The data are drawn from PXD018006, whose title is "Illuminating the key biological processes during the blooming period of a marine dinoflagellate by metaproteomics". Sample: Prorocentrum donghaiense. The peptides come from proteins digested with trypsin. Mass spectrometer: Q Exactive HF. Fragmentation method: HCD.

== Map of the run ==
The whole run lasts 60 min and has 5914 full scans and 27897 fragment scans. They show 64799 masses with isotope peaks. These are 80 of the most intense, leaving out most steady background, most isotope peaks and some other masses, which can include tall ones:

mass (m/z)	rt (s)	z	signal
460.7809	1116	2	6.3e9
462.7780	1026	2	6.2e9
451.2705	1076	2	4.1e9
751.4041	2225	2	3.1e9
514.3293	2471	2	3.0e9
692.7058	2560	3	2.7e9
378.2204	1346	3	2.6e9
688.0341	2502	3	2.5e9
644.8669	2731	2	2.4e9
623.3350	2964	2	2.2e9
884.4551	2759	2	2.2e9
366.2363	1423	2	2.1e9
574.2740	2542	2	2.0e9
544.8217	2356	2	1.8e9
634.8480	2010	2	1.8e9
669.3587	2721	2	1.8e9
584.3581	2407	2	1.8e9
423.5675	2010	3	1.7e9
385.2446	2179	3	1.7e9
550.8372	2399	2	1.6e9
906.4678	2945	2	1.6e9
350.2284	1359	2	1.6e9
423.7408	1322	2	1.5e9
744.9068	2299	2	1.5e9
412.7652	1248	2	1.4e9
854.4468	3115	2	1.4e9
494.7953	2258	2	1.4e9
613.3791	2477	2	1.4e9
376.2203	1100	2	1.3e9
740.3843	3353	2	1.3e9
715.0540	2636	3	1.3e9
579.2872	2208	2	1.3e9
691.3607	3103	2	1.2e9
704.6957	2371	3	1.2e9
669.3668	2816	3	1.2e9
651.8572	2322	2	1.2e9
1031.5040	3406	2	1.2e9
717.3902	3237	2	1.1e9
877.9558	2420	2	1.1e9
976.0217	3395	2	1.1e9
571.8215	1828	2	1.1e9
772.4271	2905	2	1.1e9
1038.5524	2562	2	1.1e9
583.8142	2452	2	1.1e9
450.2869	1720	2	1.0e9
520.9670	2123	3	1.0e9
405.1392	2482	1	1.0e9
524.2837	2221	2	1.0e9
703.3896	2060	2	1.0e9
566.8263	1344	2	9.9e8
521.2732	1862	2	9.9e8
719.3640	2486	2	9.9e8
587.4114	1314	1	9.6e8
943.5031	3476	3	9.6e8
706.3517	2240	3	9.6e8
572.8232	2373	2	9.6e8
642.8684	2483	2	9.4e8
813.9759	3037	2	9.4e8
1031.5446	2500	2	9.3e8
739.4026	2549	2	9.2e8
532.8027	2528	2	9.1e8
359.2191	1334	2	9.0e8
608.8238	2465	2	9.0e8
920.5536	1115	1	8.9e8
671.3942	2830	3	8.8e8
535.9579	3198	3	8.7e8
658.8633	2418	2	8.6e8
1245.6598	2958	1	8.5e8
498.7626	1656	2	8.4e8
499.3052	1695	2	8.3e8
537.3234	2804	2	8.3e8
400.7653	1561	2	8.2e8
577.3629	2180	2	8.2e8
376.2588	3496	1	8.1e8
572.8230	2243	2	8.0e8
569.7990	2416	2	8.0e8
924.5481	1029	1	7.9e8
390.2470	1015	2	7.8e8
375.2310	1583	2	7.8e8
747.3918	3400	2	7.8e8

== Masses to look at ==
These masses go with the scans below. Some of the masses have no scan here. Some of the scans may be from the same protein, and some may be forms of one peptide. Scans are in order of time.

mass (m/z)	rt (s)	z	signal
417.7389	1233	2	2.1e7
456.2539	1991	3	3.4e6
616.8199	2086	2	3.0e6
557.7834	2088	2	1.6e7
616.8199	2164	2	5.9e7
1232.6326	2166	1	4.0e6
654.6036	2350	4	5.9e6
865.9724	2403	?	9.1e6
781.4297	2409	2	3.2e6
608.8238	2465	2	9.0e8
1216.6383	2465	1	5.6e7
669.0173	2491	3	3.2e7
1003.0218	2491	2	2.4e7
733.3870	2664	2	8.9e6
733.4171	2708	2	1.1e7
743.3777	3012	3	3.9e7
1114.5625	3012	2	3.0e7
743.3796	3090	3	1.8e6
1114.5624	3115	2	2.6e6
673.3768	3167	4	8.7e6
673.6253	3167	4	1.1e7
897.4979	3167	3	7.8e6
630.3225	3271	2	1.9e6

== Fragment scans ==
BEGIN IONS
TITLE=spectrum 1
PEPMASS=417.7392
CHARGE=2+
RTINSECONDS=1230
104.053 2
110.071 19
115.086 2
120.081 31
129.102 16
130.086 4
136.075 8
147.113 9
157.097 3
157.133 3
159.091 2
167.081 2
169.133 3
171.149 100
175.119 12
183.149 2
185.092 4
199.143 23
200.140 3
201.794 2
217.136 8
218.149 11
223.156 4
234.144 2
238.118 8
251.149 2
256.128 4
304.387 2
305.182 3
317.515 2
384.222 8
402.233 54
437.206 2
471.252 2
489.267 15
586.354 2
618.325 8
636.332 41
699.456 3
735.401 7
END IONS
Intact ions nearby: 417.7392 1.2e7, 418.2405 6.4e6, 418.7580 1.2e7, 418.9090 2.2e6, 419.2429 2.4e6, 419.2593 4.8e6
Peak assignments: 147.113 -> y1 +K | 218.149 -> y2 +A | 305.182 -> y3 +S | 402.233 -> y4 +P | 489.267 -> y5 +S | 636.332 -> y6 +F | 735.401 -> y7 +V | 199.143 -> b2 +VV | 129.102 -> y1-H2O | 130.086 -> y1-NH3 | 200.140 -> y2-H2O | 384.222 -> y4-H2O | 471.252 -> y5-H2O | 618.325 -> y6-H2O | 171.149 -> a2 | 157.097 -> SP-CO internal | 167.081 -> SP-H2O internal | 185.092 -> SP internal | 238.118 -> PSA-H2O internal | 256.128 -> PSA internal | 120.081 -> immonium F
Sequences that fit:
#1 VVFSPSAK - 99%

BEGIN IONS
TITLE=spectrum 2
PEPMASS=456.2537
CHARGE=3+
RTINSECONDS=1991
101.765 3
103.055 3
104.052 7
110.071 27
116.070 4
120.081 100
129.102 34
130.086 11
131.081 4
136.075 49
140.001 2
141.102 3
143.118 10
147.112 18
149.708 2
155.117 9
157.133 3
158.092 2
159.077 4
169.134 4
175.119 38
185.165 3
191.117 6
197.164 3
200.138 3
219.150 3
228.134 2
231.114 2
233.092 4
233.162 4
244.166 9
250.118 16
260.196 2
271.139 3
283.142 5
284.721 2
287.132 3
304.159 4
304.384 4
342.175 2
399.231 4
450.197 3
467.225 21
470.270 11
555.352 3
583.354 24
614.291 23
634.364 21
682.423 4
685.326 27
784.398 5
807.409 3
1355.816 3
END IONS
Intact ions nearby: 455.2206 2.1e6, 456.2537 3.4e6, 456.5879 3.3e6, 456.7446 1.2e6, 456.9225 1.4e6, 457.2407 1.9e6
Peak assignments: 175.119 -> y1 +R | 304.159 -> y2 +E | 467.225 -> y3 +Y | 614.291 -> y4 +F | 685.326 -> y5 +A | 784.398 -> y6 +V | 200.138 -> b2 +KA | 399.231 -> b4 +QA | 470.270 -> b5 +A | 583.354 -> b6 +L | 682.423 -> b7 +V | 158.092 -> y1-NH3 | 287.132 -> y2-NH3 | 450.197 -> y3-NH3 | 191.117 -> b4-H2O^2 | 271.139 -> AQA internal | 342.175 -> AQAA internal | 120.081 -> immonium F | 136.075 -> immonium Y
Sequences that fit:
#1 KAQAALVAFYER - 99%

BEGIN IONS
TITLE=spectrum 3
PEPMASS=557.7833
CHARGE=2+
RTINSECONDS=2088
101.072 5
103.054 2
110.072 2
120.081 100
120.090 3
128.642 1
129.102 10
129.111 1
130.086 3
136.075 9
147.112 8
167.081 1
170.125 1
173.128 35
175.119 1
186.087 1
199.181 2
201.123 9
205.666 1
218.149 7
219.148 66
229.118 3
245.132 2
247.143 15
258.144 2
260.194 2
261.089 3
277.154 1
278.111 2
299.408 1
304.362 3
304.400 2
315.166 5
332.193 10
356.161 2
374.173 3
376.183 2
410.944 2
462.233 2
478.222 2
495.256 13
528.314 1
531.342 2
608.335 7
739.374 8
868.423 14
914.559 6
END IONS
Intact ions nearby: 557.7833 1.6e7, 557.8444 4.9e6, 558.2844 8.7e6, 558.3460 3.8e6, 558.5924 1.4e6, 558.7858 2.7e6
Peak assignments: 147.112 -> y1 +K | 218.149 -> y2 +A | 332.193 -> y3 +N | 495.256 -> y4 +Y | 608.335 -> y5 +L | 739.374 -> y6 +M | 868.423 -> y7 +E | 247.143 -> b2 +FV | 376.183 -> b3 +E | 129.102 -> y1-H2O | 130.086 -> y1-NH3 | 201.123 -> y2-NH3 | 315.166 -> y3-NH3 | 478.222 -> y4-NH3 | 219.148 -> a2 | 186.087 -> NA internal | 229.118 -> VE internal | 245.132 -> ML internal | 261.089 -> EM internal | 277.154 -> LY internal | 278.111 -> YN internal | 356.161 -> EML-H2O internal | 374.173 -> EML internal | 462.233 -> LYNA internal | 120.081 -> immonium F | 136.075 -> immonium Y
Sequences that fit:
#1 FVEMLYNAK - 99%

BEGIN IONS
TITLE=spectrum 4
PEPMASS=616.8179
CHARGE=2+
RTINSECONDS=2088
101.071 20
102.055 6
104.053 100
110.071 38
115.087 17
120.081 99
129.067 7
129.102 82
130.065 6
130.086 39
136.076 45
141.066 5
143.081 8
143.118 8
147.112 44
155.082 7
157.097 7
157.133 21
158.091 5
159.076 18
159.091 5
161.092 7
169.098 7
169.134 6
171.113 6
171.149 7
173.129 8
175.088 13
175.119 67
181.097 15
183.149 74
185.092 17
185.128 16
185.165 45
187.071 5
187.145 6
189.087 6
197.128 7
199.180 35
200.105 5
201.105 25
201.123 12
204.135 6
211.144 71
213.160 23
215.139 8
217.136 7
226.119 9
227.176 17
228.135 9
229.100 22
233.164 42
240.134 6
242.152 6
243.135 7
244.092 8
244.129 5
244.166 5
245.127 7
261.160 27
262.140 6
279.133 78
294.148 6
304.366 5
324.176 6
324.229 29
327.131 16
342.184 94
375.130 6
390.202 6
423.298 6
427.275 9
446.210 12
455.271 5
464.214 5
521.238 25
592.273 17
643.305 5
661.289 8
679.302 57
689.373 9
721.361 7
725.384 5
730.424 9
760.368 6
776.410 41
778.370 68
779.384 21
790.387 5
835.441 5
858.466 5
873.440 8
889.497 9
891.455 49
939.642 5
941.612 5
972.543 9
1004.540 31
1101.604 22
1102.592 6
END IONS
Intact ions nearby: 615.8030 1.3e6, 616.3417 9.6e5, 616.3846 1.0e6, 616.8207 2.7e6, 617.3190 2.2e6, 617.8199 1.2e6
Peak assignments: 147.112 -> y1 +K | 262.140 -> y2 +D | 464.214 -> y3 +W(ox) | 521.238 -> y4 +G | 592.273 -> y5 +A | 679.302 -> y6 +S | 778.370 -> y7 +V | 891.455 -> y8 +I | 1004.540 -> y9 +L | 1101.604 -> y10 +P | 229.100 -> b2 +MP | 342.184 -> b3 +L | 455.271 -> b4 +I | 129.102 -> y1-H2O | 130.086 -> y1-NH3 | 244.129 -> y2-H2O | 661.289 -> y6-H2O | 760.368 -> y7-H2O | 873.440 -> y8-H2O | 324.176 -> b3-H2O | 201.105 -> a2 | 427.275 -> a4 | 324.229 -> PLI internal | 375.130 -> GW(ox)D internal | 423.298 -> PLIV internal | 104.053 -> immonium M | 159.091 -> immonium W
Sequences that fit:
#1 MPLIVSAGW(ox)DK - 90%

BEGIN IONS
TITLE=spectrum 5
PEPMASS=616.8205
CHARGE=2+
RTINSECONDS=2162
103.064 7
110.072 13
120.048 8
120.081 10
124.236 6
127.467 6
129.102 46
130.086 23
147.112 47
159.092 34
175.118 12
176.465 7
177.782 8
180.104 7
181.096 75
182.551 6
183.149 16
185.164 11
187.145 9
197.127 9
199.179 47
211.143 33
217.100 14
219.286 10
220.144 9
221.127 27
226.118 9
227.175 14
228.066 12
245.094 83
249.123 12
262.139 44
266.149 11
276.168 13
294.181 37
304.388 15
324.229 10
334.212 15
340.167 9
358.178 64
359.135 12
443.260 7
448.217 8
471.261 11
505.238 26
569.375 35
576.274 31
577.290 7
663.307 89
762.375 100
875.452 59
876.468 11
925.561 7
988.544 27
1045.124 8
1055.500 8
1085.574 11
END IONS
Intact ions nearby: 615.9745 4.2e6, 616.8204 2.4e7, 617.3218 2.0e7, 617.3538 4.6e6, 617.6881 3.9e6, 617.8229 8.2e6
Peak assignments: 147.112 -> y1 +K | 262.139 -> y2 +D | 448.217 -> y3 +W | 505.238 -> y4 +G | 576.274 -> y5 +A | 663.307 -> y6 +S | 762.375 -> y7 +V | 875.452 -> y8 +I | 988.544 -> y9 +L | 245.094 -> b2 +M(ox)P | 358.178 -> b3 +L | 471.261 -> b4 +I | 129.102 -> y1-H2O | 130.086 -> y1-NH3 | 181.096 -> b2-CH4SO | 294.181 -> b3-CH4SO | 340.167 -> b3-H2O | 120.048 -> a1 | 217.100 -> a2 | 183.149 -> PL-CO internal | 199.179 -> LI-CO internal | 211.143 -> PL internal | 227.175 -> LI internal | 324.229 -> PLI internal | 359.135 -> GWD internal | 159.092 -> immonium W
Sequences that fit:
#1 M(ox)PLIVSAGWDK - 99%

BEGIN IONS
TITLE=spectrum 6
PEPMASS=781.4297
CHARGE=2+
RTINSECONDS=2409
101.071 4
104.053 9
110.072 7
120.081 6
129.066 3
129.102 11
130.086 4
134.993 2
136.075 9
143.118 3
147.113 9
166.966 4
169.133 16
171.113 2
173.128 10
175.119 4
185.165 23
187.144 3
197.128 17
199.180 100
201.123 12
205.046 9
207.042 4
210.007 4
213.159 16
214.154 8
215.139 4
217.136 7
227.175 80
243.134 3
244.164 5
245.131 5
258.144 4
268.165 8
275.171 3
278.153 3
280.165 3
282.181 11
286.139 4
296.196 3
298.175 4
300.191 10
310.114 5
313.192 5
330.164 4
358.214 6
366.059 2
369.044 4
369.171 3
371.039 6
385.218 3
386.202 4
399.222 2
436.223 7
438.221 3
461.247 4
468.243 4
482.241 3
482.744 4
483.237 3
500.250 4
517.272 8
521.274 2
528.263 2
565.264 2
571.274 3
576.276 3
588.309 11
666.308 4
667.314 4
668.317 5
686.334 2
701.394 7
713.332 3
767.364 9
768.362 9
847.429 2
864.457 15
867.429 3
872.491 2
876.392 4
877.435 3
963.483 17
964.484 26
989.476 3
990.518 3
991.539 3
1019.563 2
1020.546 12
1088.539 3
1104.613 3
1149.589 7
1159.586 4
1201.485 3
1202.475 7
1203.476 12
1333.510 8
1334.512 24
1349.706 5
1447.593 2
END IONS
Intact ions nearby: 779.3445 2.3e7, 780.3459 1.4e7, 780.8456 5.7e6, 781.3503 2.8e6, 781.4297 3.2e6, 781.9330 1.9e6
Peak assignments: 147.113 -> y1 +K | 275.171 -> y2 +Q | 517.272 -> y4 +NQ | 588.309 -> y5 +A | 701.394 -> y6 +L | 864.457 -> y7 +Y | 1020.546 -> y9 +GV | 1149.589 -> y10 +E | 1349.706 -> y12 +SL | 213.159 -> b2 +VL | 300.191 -> b3 +S | 129.102 -> y1-H2O | 130.086 -> y1-NH3 | 258.144 -> y2-NH3 | 385.218 -> y3-H2O | 386.202 -> y3-NH3 | 500.250 -> y4-NH3 | 847.429 -> y7-NH3 | 282.181 -> b3-H2O | 185.165 -> a2 | 286.139 -> EGV internal | 330.164 -> SLE internal | 399.222 -> LEGV internal | 101.071 -> immonium Q | 136.075 -> immonium Y
Sequences that fit:
#1 VLSLEGVYLANQQK - 99%

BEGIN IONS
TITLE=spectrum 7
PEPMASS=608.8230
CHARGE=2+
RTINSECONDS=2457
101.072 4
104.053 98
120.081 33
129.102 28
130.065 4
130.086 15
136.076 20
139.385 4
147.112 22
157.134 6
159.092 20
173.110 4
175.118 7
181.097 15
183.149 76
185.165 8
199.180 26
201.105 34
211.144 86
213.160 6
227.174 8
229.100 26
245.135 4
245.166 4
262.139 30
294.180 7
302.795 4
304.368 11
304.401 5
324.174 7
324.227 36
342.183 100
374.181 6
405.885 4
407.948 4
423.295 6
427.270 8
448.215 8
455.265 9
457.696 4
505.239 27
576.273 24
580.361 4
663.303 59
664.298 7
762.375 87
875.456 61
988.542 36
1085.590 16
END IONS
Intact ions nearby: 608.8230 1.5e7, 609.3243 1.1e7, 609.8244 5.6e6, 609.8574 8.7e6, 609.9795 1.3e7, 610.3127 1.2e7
Relative to scan 4, the neutral mass is about 15.99 Da lighter. The peaks in common include scan 4's b2, b3, b4, y1 and y2. Moved by the same mass: that scan's y3 to 448.215, y4 to 505.239, y5 to 576.273, y6 to 663.303, y7 to 762.375.
Peak assignments: 147.112 -> y1 +K | 262.139 -> y2 +D | 448.215 -> y3 +W | 505.239 -> y4 +G | 576.273 -> y5 +A | 663.303 -> y6 +S | 762.375 -> y7 +V | 875.456 -> y8 +I | 988.542 -> y9 +L | 1085.590 -> y10 +P | 229.100 -> b2 +MP | 342.183 -> b3 +L | 455.265 -> b4 +I | 129.102 -> y1-H2O | 130.086 -> y1-NH3 | 324.174 -> b3-H2O | 201.105 -> a2 | 427.270 -> a4 | 183.149 -> PL-CO internal | 185.165 -> IV-CO internal | 199.180 -> LI-CO internal | 211.144 -> PL internal | 213.160 -> IV internal | 227.174 -> LI internal | 324.227 -> PLI internal | 423.295 -> PLIV internal | 104.053 -> immonium M | 159.092 -> immonium W
Sequences that fit:
#1 MPLIVSAGWDK - 99%

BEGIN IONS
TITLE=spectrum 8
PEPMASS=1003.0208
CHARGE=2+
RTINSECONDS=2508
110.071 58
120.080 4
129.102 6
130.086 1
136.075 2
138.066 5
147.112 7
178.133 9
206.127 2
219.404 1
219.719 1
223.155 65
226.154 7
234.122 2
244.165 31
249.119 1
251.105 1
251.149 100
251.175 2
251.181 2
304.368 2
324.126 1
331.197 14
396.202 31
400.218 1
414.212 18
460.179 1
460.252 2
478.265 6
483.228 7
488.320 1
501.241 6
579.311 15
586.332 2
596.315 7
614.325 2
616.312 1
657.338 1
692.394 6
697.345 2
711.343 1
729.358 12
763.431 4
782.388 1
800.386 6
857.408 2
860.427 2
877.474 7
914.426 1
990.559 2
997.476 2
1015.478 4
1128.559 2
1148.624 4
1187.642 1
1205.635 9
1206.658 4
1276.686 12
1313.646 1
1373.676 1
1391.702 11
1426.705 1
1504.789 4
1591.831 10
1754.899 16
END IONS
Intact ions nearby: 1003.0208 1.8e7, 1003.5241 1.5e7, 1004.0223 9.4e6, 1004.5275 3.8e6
Peak assignments: 147.112 -> y1 +K | 244.165 -> y2 +P | 331.197 -> y3 +S | 478.265 -> y4 +F | 579.311 -> y5 +T | 692.394 -> y6 +L | 763.431 -> y7 +A | 877.474 -> y8 +N | 990.559 -> y9 +I | 1148.624 -> y11 +GT | 1205.635 -> y12 +G | 1276.686 -> y13 +A | 1391.702 -> y14 +D | 1504.789 -> y15 +L | 1591.831 -> y16 +S | 1754.899 -> y17 +Y | 251.149 -> b2 +HL | 414.212 -> b3 +Y | 501.241 -> b4 +S | 614.325 -> b5 +L | 729.358 -> b6 +D | 800.386 -> b7 +A | 857.408 -> b8 +G | 914.426 -> b9 +G | 1015.478 -> b10 +T | 1128.559 -> b11 +I | 1313.646 -> b13 +NA | 1426.705 -> b14 +L | 129.102 -> y1-H2O | 130.086 -> y1-NH3 | 226.154 -> y2-H2O | 460.252 -> y4-H2O | 1187.642 -> y12-H2O | 396.202 -> b3-H2O | 483.228 -> b4-H2O | 596.315 -> b5-H2O | 711.343 -> b6-H2O | 782.388 -> b7-H2O | 997.476 -> b10-H2O | 223.155 -> a2 | 586.332 -> a5 | 400.218 -> TINA internal | 110.071 -> immonium H | 120.080 -> immonium F | 136.075 -> immonium Y
Sequences that fit:
#1 HLYSLDAGGTINALTFSPK - 99%

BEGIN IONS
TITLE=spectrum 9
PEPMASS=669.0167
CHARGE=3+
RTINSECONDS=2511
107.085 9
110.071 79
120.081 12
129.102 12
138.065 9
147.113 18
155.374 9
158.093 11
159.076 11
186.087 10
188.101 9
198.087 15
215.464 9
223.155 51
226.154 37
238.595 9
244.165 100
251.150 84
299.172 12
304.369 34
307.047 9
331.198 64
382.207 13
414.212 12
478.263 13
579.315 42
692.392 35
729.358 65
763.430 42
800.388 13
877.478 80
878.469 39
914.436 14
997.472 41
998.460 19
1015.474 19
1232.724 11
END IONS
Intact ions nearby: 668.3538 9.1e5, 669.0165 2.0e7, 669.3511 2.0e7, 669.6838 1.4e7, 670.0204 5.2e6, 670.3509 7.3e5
Same neutral mass as scan 8, at another charge and at about the same time. Recurring here: scan 8's y1, y2, y3, y4, y5, y6, y7 and y8.
Peak assignments: 147.113 -> y1 +K | 244.165 -> y2 +P | 331.198 -> y3 +S | 478.263 -> y4 +F | 579.315 -> y5 +T | 692.392 -> y6 +L | 763.430 -> y7 +A | 877.478 -> y8 +N | 251.150 -> b2 +HL | 414.212 -> b3 +Y | 729.358 -> b6 +SLD | 800.388 -> b7 +A | 914.436 -> b9 +GG | 1015.474 -> b10 +T | 129.102 -> y1-H2O | 226.154 -> y2-H2O | 997.472 -> b10-H2O | 223.155 -> a2 | 158.093 -> NA-CO internal | 159.076 -> GT internal | 186.087 -> NA internal | 299.172 -> INA internal | 110.071 -> immonium H | 120.081 -> immonium F
Sequences that fit:
#1 HLYSLDAGGTINALTFSPK - 99%

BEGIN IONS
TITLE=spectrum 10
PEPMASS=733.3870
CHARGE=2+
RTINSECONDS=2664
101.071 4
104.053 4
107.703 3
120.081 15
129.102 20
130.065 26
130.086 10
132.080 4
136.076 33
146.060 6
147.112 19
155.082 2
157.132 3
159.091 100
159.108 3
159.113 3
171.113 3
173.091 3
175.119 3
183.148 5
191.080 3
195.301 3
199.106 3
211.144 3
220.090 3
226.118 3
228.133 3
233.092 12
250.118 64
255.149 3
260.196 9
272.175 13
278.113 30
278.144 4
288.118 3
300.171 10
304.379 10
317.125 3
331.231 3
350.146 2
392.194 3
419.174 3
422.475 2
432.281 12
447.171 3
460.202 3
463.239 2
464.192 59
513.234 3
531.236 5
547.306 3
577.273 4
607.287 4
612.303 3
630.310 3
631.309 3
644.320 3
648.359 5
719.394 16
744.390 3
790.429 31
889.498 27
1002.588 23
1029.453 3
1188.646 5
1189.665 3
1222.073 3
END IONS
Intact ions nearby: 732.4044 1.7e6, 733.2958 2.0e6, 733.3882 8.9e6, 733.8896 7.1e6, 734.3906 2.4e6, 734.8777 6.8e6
Peak assignments: 147.112 -> y1 +K | 260.196 -> y2 +I | 331.231 -> y3 +A | 432.281 -> y4 +T | 547.306 -> y5 +D | 648.359 -> y6 +T | 719.394 -> y7 +A | 790.429 -> y8 +A | 889.498 -> y9 +V | 1002.588 -> y10 +L | 1188.646 -> y11 +W | 278.113 -> b2 +NY | 464.192 -> b3 +W | 577.273 -> b4 +L | 129.102 -> y1-H2O | 130.086 -> y1-NH3 | 447.171 -> b3-NH3 | 250.118 -> a2 | 155.082 -> AT-H2O internal | 171.113 -> VA internal | 173.091 -> AT internal | 272.175 -> WL-CO internal | 288.118 -> ATD internal | 300.171 -> WL internal | 350.146 -> YW internal | 136.076 -> immonium Y | 159.091 -> immonium W
Sequences that fit:
#1 NYWLVAATDTAIK - 99%

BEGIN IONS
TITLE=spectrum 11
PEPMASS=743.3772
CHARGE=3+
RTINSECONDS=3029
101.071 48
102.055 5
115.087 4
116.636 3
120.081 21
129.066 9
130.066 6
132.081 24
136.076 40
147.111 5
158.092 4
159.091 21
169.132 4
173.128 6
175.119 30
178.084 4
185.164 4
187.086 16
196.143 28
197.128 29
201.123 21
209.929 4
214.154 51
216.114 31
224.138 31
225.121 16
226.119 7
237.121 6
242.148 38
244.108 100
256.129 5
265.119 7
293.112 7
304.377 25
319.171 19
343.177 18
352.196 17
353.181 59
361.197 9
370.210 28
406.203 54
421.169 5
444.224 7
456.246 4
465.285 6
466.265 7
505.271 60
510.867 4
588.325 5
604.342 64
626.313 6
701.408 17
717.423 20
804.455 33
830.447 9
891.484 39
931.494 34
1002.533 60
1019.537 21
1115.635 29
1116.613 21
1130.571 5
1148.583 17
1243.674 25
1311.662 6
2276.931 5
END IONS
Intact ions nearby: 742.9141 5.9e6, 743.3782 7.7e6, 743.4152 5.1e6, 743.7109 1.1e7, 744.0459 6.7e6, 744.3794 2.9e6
Peak assignments: 175.119 -> y1 +R | 319.171 -> y3 +GS | 406.203 -> y4 +S | 505.271 -> y5 +V | 604.342 -> y6 +V | 717.423 -> y7 +L | 804.455 -> y8 +S | 891.484 -> y9 +S | 1019.537 -> y10 +Q | 1148.583 -> y11 +E | 1311.662 -> y12 +Y | 244.108 -> b2 +GW | 343.177 -> b3 +V | 444.224 -> b4 +T | 158.092 -> y1-NH3 | 1002.533 -> y10-NH3 | 1130.571 -> y11-H2O | 216.114 -> a2 | 173.128 -> VT-CO internal | 201.123 -> VT internal | 237.121 -> TY-CO internal | 265.119 -> TY internal | 293.112 -> YE internal | 421.169 -> YEQ internal | 101.071 -> immonium Q | 102.055 -> immonium E | 136.076 -> immonium Y | 159.091 -> immonium W
Sequences that fit:
#1 GWVTSIATTYEQSSLVVSGSR - 99%

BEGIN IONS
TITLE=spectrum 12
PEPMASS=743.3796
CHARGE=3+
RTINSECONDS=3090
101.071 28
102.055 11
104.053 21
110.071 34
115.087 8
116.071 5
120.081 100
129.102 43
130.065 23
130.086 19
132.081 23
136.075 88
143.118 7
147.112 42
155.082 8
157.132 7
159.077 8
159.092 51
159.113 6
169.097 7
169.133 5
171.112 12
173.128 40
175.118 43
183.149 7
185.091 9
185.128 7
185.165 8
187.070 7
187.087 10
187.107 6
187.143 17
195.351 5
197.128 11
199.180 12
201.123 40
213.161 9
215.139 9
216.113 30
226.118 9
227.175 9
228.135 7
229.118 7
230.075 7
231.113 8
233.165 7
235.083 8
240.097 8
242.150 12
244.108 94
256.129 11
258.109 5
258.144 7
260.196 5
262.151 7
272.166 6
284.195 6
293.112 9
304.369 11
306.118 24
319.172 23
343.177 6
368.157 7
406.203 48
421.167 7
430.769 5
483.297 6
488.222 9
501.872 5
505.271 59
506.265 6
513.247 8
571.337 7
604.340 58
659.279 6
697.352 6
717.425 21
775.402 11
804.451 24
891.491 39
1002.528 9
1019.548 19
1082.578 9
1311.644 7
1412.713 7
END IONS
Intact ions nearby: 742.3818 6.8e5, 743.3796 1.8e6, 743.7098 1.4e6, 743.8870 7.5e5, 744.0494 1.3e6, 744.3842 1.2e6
The same precursor as scan 11. Recurring here: that scan's y4, y5, y6, y7, y8, y9, y10 and y12.
Peak assignments: 175.118 -> y1 +R | 262.151 -> y2 +S | 319.172 -> y3 +G | 406.203 -> y4 +S | 505.271 -> y5 +V | 604.340 -> y6 +V | 717.425 -> y7 +L | 804.451 -> y8 +S | 891.491 -> y9 +S | 1019.548 -> y10 +Q | 1311.644 -> y12 +YE | 1412.713 -> y13 +T | 244.108 -> b2 +GW | 343.177 -> b3 +V | 1002.528 -> y10-NH3 | 513.247 -> b5-H2O | 216.113 -> a2 | 157.132 -> IA-CO internal | 159.113 -> VS-CO internal | 169.097 -> VS-H2O internal | 173.128 -> VT-CO internal | 185.128 -> IA internal | 185.165 -> LV-CO internal | 187.107 -> VS internal | 201.123 -> VT internal | 213.161 -> LV internal | 240.097 -> EQ-H2O internal | 258.109 -> EQ internal | 293.112 -> YE internal | 101.071 -> immonium Q | 102.055 -> immonium E | 136.075 -> immonium Y | 159.092 -> immonium W
Sequences that fit:
#1 GWVTSIATTYEQSSLVVSGSR - 99%

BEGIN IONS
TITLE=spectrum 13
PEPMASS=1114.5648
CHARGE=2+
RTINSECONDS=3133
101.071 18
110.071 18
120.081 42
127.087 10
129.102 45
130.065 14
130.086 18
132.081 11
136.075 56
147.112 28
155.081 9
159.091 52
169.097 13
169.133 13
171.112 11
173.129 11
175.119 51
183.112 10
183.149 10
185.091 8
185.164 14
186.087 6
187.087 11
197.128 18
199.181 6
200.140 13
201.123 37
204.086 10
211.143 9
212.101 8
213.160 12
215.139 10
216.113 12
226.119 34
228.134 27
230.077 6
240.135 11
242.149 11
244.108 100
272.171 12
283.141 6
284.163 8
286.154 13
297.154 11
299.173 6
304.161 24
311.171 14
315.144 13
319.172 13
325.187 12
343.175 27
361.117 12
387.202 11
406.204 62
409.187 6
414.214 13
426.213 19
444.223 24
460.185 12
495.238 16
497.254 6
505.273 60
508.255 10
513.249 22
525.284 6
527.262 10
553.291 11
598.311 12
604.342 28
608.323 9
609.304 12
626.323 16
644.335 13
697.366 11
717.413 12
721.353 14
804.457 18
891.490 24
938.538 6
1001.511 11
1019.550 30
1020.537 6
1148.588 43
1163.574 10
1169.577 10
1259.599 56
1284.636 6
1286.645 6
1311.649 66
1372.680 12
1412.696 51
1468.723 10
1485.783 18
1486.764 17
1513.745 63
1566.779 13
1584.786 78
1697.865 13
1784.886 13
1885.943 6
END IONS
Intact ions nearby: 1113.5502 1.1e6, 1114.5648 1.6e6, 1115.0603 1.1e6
The same neutral mass as scan 12, in a different charge state. Shared peaks include scan 12's y4, y5, y6, y8, y9, y10, y12 and y13.
Peak assignments: 175.119 -> y1 +R | 319.172 -> y3 +GS | 406.204 -> y4 +S | 505.273 -> y5 +V | 604.342 -> y6 +V | 804.457 -> y8 +SL | 891.490 -> y9 +S | 1019.550 -> y10 +Q | 1148.588 -> y11 +E | 1311.649 -> y12 +Y | 1412.696 -> y13 +T | 1513.745 -> y14 +T | 1584.786 -> y15 +A | 1697.865 -> y16 +I | 1784.886 -> y17 +S | 1885.943 -> y18 +T | 244.108 -> b2 +GW | 343.175 -> b3 +V | 444.223 -> b4 +T | 644.335 -> b6 +SI | 1566.779 -> y15-H2O | 426.213 -> b4-H2O | 513.249 -> b5-H2O | 626.323 -> b6-H2O | 697.366 -> b7-H2O | 216.113 -> a2 | 173.129 -> VT-CO internal | 183.112 -> VT-H2O internal | 185.164 -> LV-CO internal | 201.123 -> VT internal | 213.160 -> LV internal | 286.154 -> WV internal | 387.202 -> WVT internal | 101.071 -> immonium Q | 136.075 -> immonium Y | 159.091 -> immonium W
Sequences that fit:
#1 GWVTSIATTYEQSSLVVSGSR - 99%

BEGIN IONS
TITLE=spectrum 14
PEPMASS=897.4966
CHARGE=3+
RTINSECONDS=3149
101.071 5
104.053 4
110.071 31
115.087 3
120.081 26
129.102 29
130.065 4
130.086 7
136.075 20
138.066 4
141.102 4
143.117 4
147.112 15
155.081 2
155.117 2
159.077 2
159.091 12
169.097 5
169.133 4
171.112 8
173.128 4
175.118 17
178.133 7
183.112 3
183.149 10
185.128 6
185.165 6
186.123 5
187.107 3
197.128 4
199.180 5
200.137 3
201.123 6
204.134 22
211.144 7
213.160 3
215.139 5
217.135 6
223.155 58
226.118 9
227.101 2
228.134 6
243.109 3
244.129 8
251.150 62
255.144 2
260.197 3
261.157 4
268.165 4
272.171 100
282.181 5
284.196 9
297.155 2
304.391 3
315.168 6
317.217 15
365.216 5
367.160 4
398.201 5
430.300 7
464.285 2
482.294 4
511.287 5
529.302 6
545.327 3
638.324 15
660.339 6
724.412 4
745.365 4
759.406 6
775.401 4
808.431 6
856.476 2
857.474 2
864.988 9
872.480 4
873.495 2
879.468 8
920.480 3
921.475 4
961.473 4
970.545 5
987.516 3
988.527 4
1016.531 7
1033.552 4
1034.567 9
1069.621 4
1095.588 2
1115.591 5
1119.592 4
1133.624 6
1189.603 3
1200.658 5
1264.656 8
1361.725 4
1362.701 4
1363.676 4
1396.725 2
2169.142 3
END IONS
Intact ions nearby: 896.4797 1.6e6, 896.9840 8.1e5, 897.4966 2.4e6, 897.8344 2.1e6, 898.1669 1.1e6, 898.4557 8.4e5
Peak assignments: 175.118 -> y1 +R | 272.171 -> y2 +P | 638.324 -> y6 | 808.431 -> y8 +GI | 879.468 -> y9 +A | 1016.531 -> y10 +H | 1115.591 -> y11 +V | 1361.725 -> y13 +FV | 251.150 -> b2 +HL | 970.545 -> b18^2 | 255.144 -> y2-NH3 | 223.155 -> a2 | 143.117 -> GI-CO internal | 155.081 -> PG internal | 171.112 -> GI internal | 173.128 -> TV-CO internal | 183.112 -> TV-H2O internal | 183.149 -> LP-CO internal | 185.128 -> LA internal | 185.165 -> VL-CO internal | 201.123 -> TV internal | 211.144 -> LP internal | 213.160 -> VL internal | 243.109 -> NQ internal | 261.157 -> IF internal | 268.165 -> GIP internal | 282.181 -> PLA internal | 365.216 -> IPGP internal | 367.160 -> PGPD internal | 482.294 -> PLATV internal | 101.071 -> immonium Q | 110.071 -> immonium H | 120.081 -> immonium F
Sequences that fit:
#1 HLPLATVLENQIFVVHAGIPGPDPR - 90%

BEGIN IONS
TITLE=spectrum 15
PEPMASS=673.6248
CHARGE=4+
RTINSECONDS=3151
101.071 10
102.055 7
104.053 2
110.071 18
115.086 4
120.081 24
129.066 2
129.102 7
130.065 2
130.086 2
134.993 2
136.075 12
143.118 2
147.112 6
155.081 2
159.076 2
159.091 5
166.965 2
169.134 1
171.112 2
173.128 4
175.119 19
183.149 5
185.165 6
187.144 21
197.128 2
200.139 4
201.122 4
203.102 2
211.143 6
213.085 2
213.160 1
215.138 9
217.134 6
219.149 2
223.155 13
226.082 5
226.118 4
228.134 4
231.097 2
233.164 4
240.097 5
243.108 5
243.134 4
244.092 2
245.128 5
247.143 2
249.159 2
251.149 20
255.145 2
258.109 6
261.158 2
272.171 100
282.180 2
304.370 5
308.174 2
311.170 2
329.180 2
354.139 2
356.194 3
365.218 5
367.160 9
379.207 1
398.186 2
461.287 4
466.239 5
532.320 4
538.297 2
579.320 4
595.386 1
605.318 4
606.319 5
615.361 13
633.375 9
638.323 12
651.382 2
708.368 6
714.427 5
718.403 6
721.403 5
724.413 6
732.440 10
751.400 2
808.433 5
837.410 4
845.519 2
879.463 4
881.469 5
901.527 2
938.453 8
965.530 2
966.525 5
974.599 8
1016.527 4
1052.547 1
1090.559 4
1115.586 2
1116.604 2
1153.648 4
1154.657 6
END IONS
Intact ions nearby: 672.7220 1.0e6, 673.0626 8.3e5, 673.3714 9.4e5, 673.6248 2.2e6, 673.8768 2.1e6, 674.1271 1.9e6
Peak assignments: 175.119 -> y1 +R | 272.171 -> y2 +P | 638.323 -> y6 | 751.400 -> y7 +I | 808.433 -> y8 +G | 879.463 -> y9 +A | 1016.527 -> y10 +H | 1115.586 -> y11 +V | 251.149 -> b2 +HL | 461.287 -> b4 +PL | 532.320 -> b5 +A | 633.375 -> b6 +T | 732.440 -> b7 +V | 845.519 -> b8 +L | 255.145 -> y2-NH3 | 466.239 -> y4-H2O | 615.361 -> b6-H2O | 714.427 -> b7-H2O | 223.155 -> a2 | 129.066 -> AG internal | 143.118 -> GI-CO internal | 155.081 -> PG internal | 171.112 -> GI internal | 173.128 -> TV-CO internal | 183.149 -> LP-CO internal | 185.165 -> VL-CO internal | 201.122 -> TV internal | 211.143 -> LP internal | 213.085 -> PD internal | 213.160 -> VL internal | 215.138 -> LE-CO internal | 219.149 -> FV-CO internal | 226.082 -> EN-H2O internal | 233.164 -> IF-CO internal | 243.108 -> NQ internal | 243.134 -> LE internal | 244.092 -> EN internal | 247.143 -> FV internal | 261.158 -> IF internal | 282.180 -> PLA internal | 308.174 -> VHA internal | 356.194 -> NQI internal | 365.218 -> IPGP internal | 367.160 -> PGPD internal | 379.207 -> HAGI internal | 101.071 -> immonium Q | 102.055 -> immonium E | 110.071 -> immonium H | 120.081 -> immonium F
Sequences that fit:
#1 HLPLATVLENQIFVVHAGIPGPDPR selected as M+1 - 95%

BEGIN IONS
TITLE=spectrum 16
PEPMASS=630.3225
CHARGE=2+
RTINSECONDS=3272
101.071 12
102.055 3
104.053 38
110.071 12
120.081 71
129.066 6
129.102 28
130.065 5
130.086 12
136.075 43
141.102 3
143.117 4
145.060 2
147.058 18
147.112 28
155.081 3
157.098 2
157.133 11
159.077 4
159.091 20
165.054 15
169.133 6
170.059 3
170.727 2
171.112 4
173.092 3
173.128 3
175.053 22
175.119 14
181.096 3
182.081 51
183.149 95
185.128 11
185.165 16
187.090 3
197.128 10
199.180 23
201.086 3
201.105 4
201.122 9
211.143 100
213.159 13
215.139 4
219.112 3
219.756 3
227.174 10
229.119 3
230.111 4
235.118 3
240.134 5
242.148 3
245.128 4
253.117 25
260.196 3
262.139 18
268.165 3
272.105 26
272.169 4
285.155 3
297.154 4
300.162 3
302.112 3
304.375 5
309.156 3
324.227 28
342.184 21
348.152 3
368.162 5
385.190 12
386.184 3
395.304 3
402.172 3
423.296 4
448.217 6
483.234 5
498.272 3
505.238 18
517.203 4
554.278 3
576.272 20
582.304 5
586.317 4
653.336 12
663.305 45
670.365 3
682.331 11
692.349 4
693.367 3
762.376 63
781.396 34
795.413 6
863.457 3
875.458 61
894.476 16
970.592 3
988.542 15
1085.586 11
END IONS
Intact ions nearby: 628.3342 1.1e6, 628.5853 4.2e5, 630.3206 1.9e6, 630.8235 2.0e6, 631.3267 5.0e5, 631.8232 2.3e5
Compared with scan 7, the neutral mass is about 43.00 Da heavier. Recurring here: that scan's y3, y4, y5, y6, y7, y8, y9 and y10. Moved by the same mass: scan 7's b2 to 272.105, b3 to 385.190, b4 to 498.272.
Peak assignments: 147.112 -> y1 +K | 262.139 -> y2 +D | 448.217 -> y3 +W | 505.238 -> y4 +G | 576.272 -> y5 +A | 663.305 -> y6 +S | 762.376 -> y7 +V | 875.458 -> y8 +I | 988.542 -> y9 +L | 1085.586 -> y10 +P | 175.053 -> b1 +(carb)-M | 272.105 -> b2 +P | 385.190 -> b3 +L | 498.272 -> b4 +I | 129.102 -> y1-H2O | 130.086 -> y1-NH3 | 147.058 -> a1 | 324.227 -> PLI internal | 402.172 -> SAGW internal | 423.296 -> PLIV internal | 104.053 -> immonium M | 159.091 -> immonium W
Sequences that fit:
#1 (carb)-MPLIVSAGWDK - 85%

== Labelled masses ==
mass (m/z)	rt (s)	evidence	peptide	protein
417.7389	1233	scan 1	VVFSPSAK	Guanine nucleotide-binding protein subunit beta-like protein (A0ABN9Q397)
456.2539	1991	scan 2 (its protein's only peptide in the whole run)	KAQAALVAFYER	Tyr recombinase domain-containing protein (A0ABN9VDA4) (rests on one peptide)
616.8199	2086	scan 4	MPLIVSAGW(ox)DK	Guanine nucleotide-binding protein subunit beta-like protein (A0ABN9Q397)
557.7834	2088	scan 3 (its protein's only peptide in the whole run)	FVEMLYNAK	Uncharacterized protein (A0ABN9QZG9) (rests on one peptide)
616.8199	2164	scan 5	M(ox)PLIVSAGWDK	Guanine nucleotide-binding protein subunit beta-like protein (A0ABN9Q397)
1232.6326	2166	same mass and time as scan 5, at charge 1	M(ox)PLIVSAGWDK	Guanine nucleotide-binding protein subunit beta-like protein (A0ABN9Q397)
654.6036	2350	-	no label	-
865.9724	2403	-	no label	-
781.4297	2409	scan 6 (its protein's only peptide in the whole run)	VLSLEGVYLANQQK	Kazal-like domain-containing protein (A0ABN9QVP4) (rests on one peptide)
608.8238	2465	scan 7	MPLIVSAGWDK	Guanine nucleotide-binding protein subunit beta-like protein (A0ABN9Q397)
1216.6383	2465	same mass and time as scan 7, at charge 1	MPLIVSAGWDK	Guanine nucleotide-binding protein subunit beta-like protein (A0ABN9Q397)
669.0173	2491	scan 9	HLYSLDAGGTINALTFSPK	Guanine nucleotide-binding protein subunit beta-like protein (A0ABN9Q397)
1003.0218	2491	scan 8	HLYSLDAGGTINALTFSPK	Guanine nucleotide-binding protein subunit beta-like protein (A0ABN9Q397)
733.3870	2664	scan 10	NYWLVAATDTAIK	Guanine nucleotide-binding protein subunit beta-like protein (A0ABN9Q397)
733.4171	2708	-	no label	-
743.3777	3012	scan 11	GWVTSIATTYEQSSLVVSGSR	Guanine nucleotide-binding protein subunit beta-like protein (A0ABN9Q397)
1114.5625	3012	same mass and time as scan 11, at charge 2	GWVTSIATTYEQSSLVVSGSR	Guanine nucleotide-binding protein subunit beta-like protein (A0ABN9Q397)
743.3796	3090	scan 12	GWVTSIATTYEQSSLVVSGSR	Guanine nucleotide-binding protein subunit beta-like protein (A0ABN9Q397)
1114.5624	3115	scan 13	GWVTSIATTYEQSSLVVSGSR	Guanine nucleotide-binding protein subunit beta-like protein (A0ABN9Q397)
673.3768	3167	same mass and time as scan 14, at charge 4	HLPLATVLENQIFVVHAGIPGPDPR	Serine/threonine-protein phosphatase (A0ABN9XQ91)
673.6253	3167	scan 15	HLPLATVLENQIFVVHAGIPGPDPR selected as M+1	Serine/threonine-protein phosphatase (A0ABN9XQ91)
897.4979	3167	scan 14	HLPLATVLENQIFVVHAGIPGPDPR	Serine/threonine-protein phosphatase (A0ABN9XQ91)
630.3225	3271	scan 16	(carb)-MPLIVSAGWDK	Guanine nucleotide-binding protein subunit beta-like protein (A0ABN9Q397)

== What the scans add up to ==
- Scans 1, 4, 5, 7, 8, 9, 10, 11, 12, 13 and 16: 5 peptides of Guanine nucleotide-binding protein subunit beta-like protein (PCOR1329_LOCUS7488, A0ABN9Q397, Prorocentrum cordatum). These scans cover residues 43-63, 181-199 and 253-284 of its 339 residues.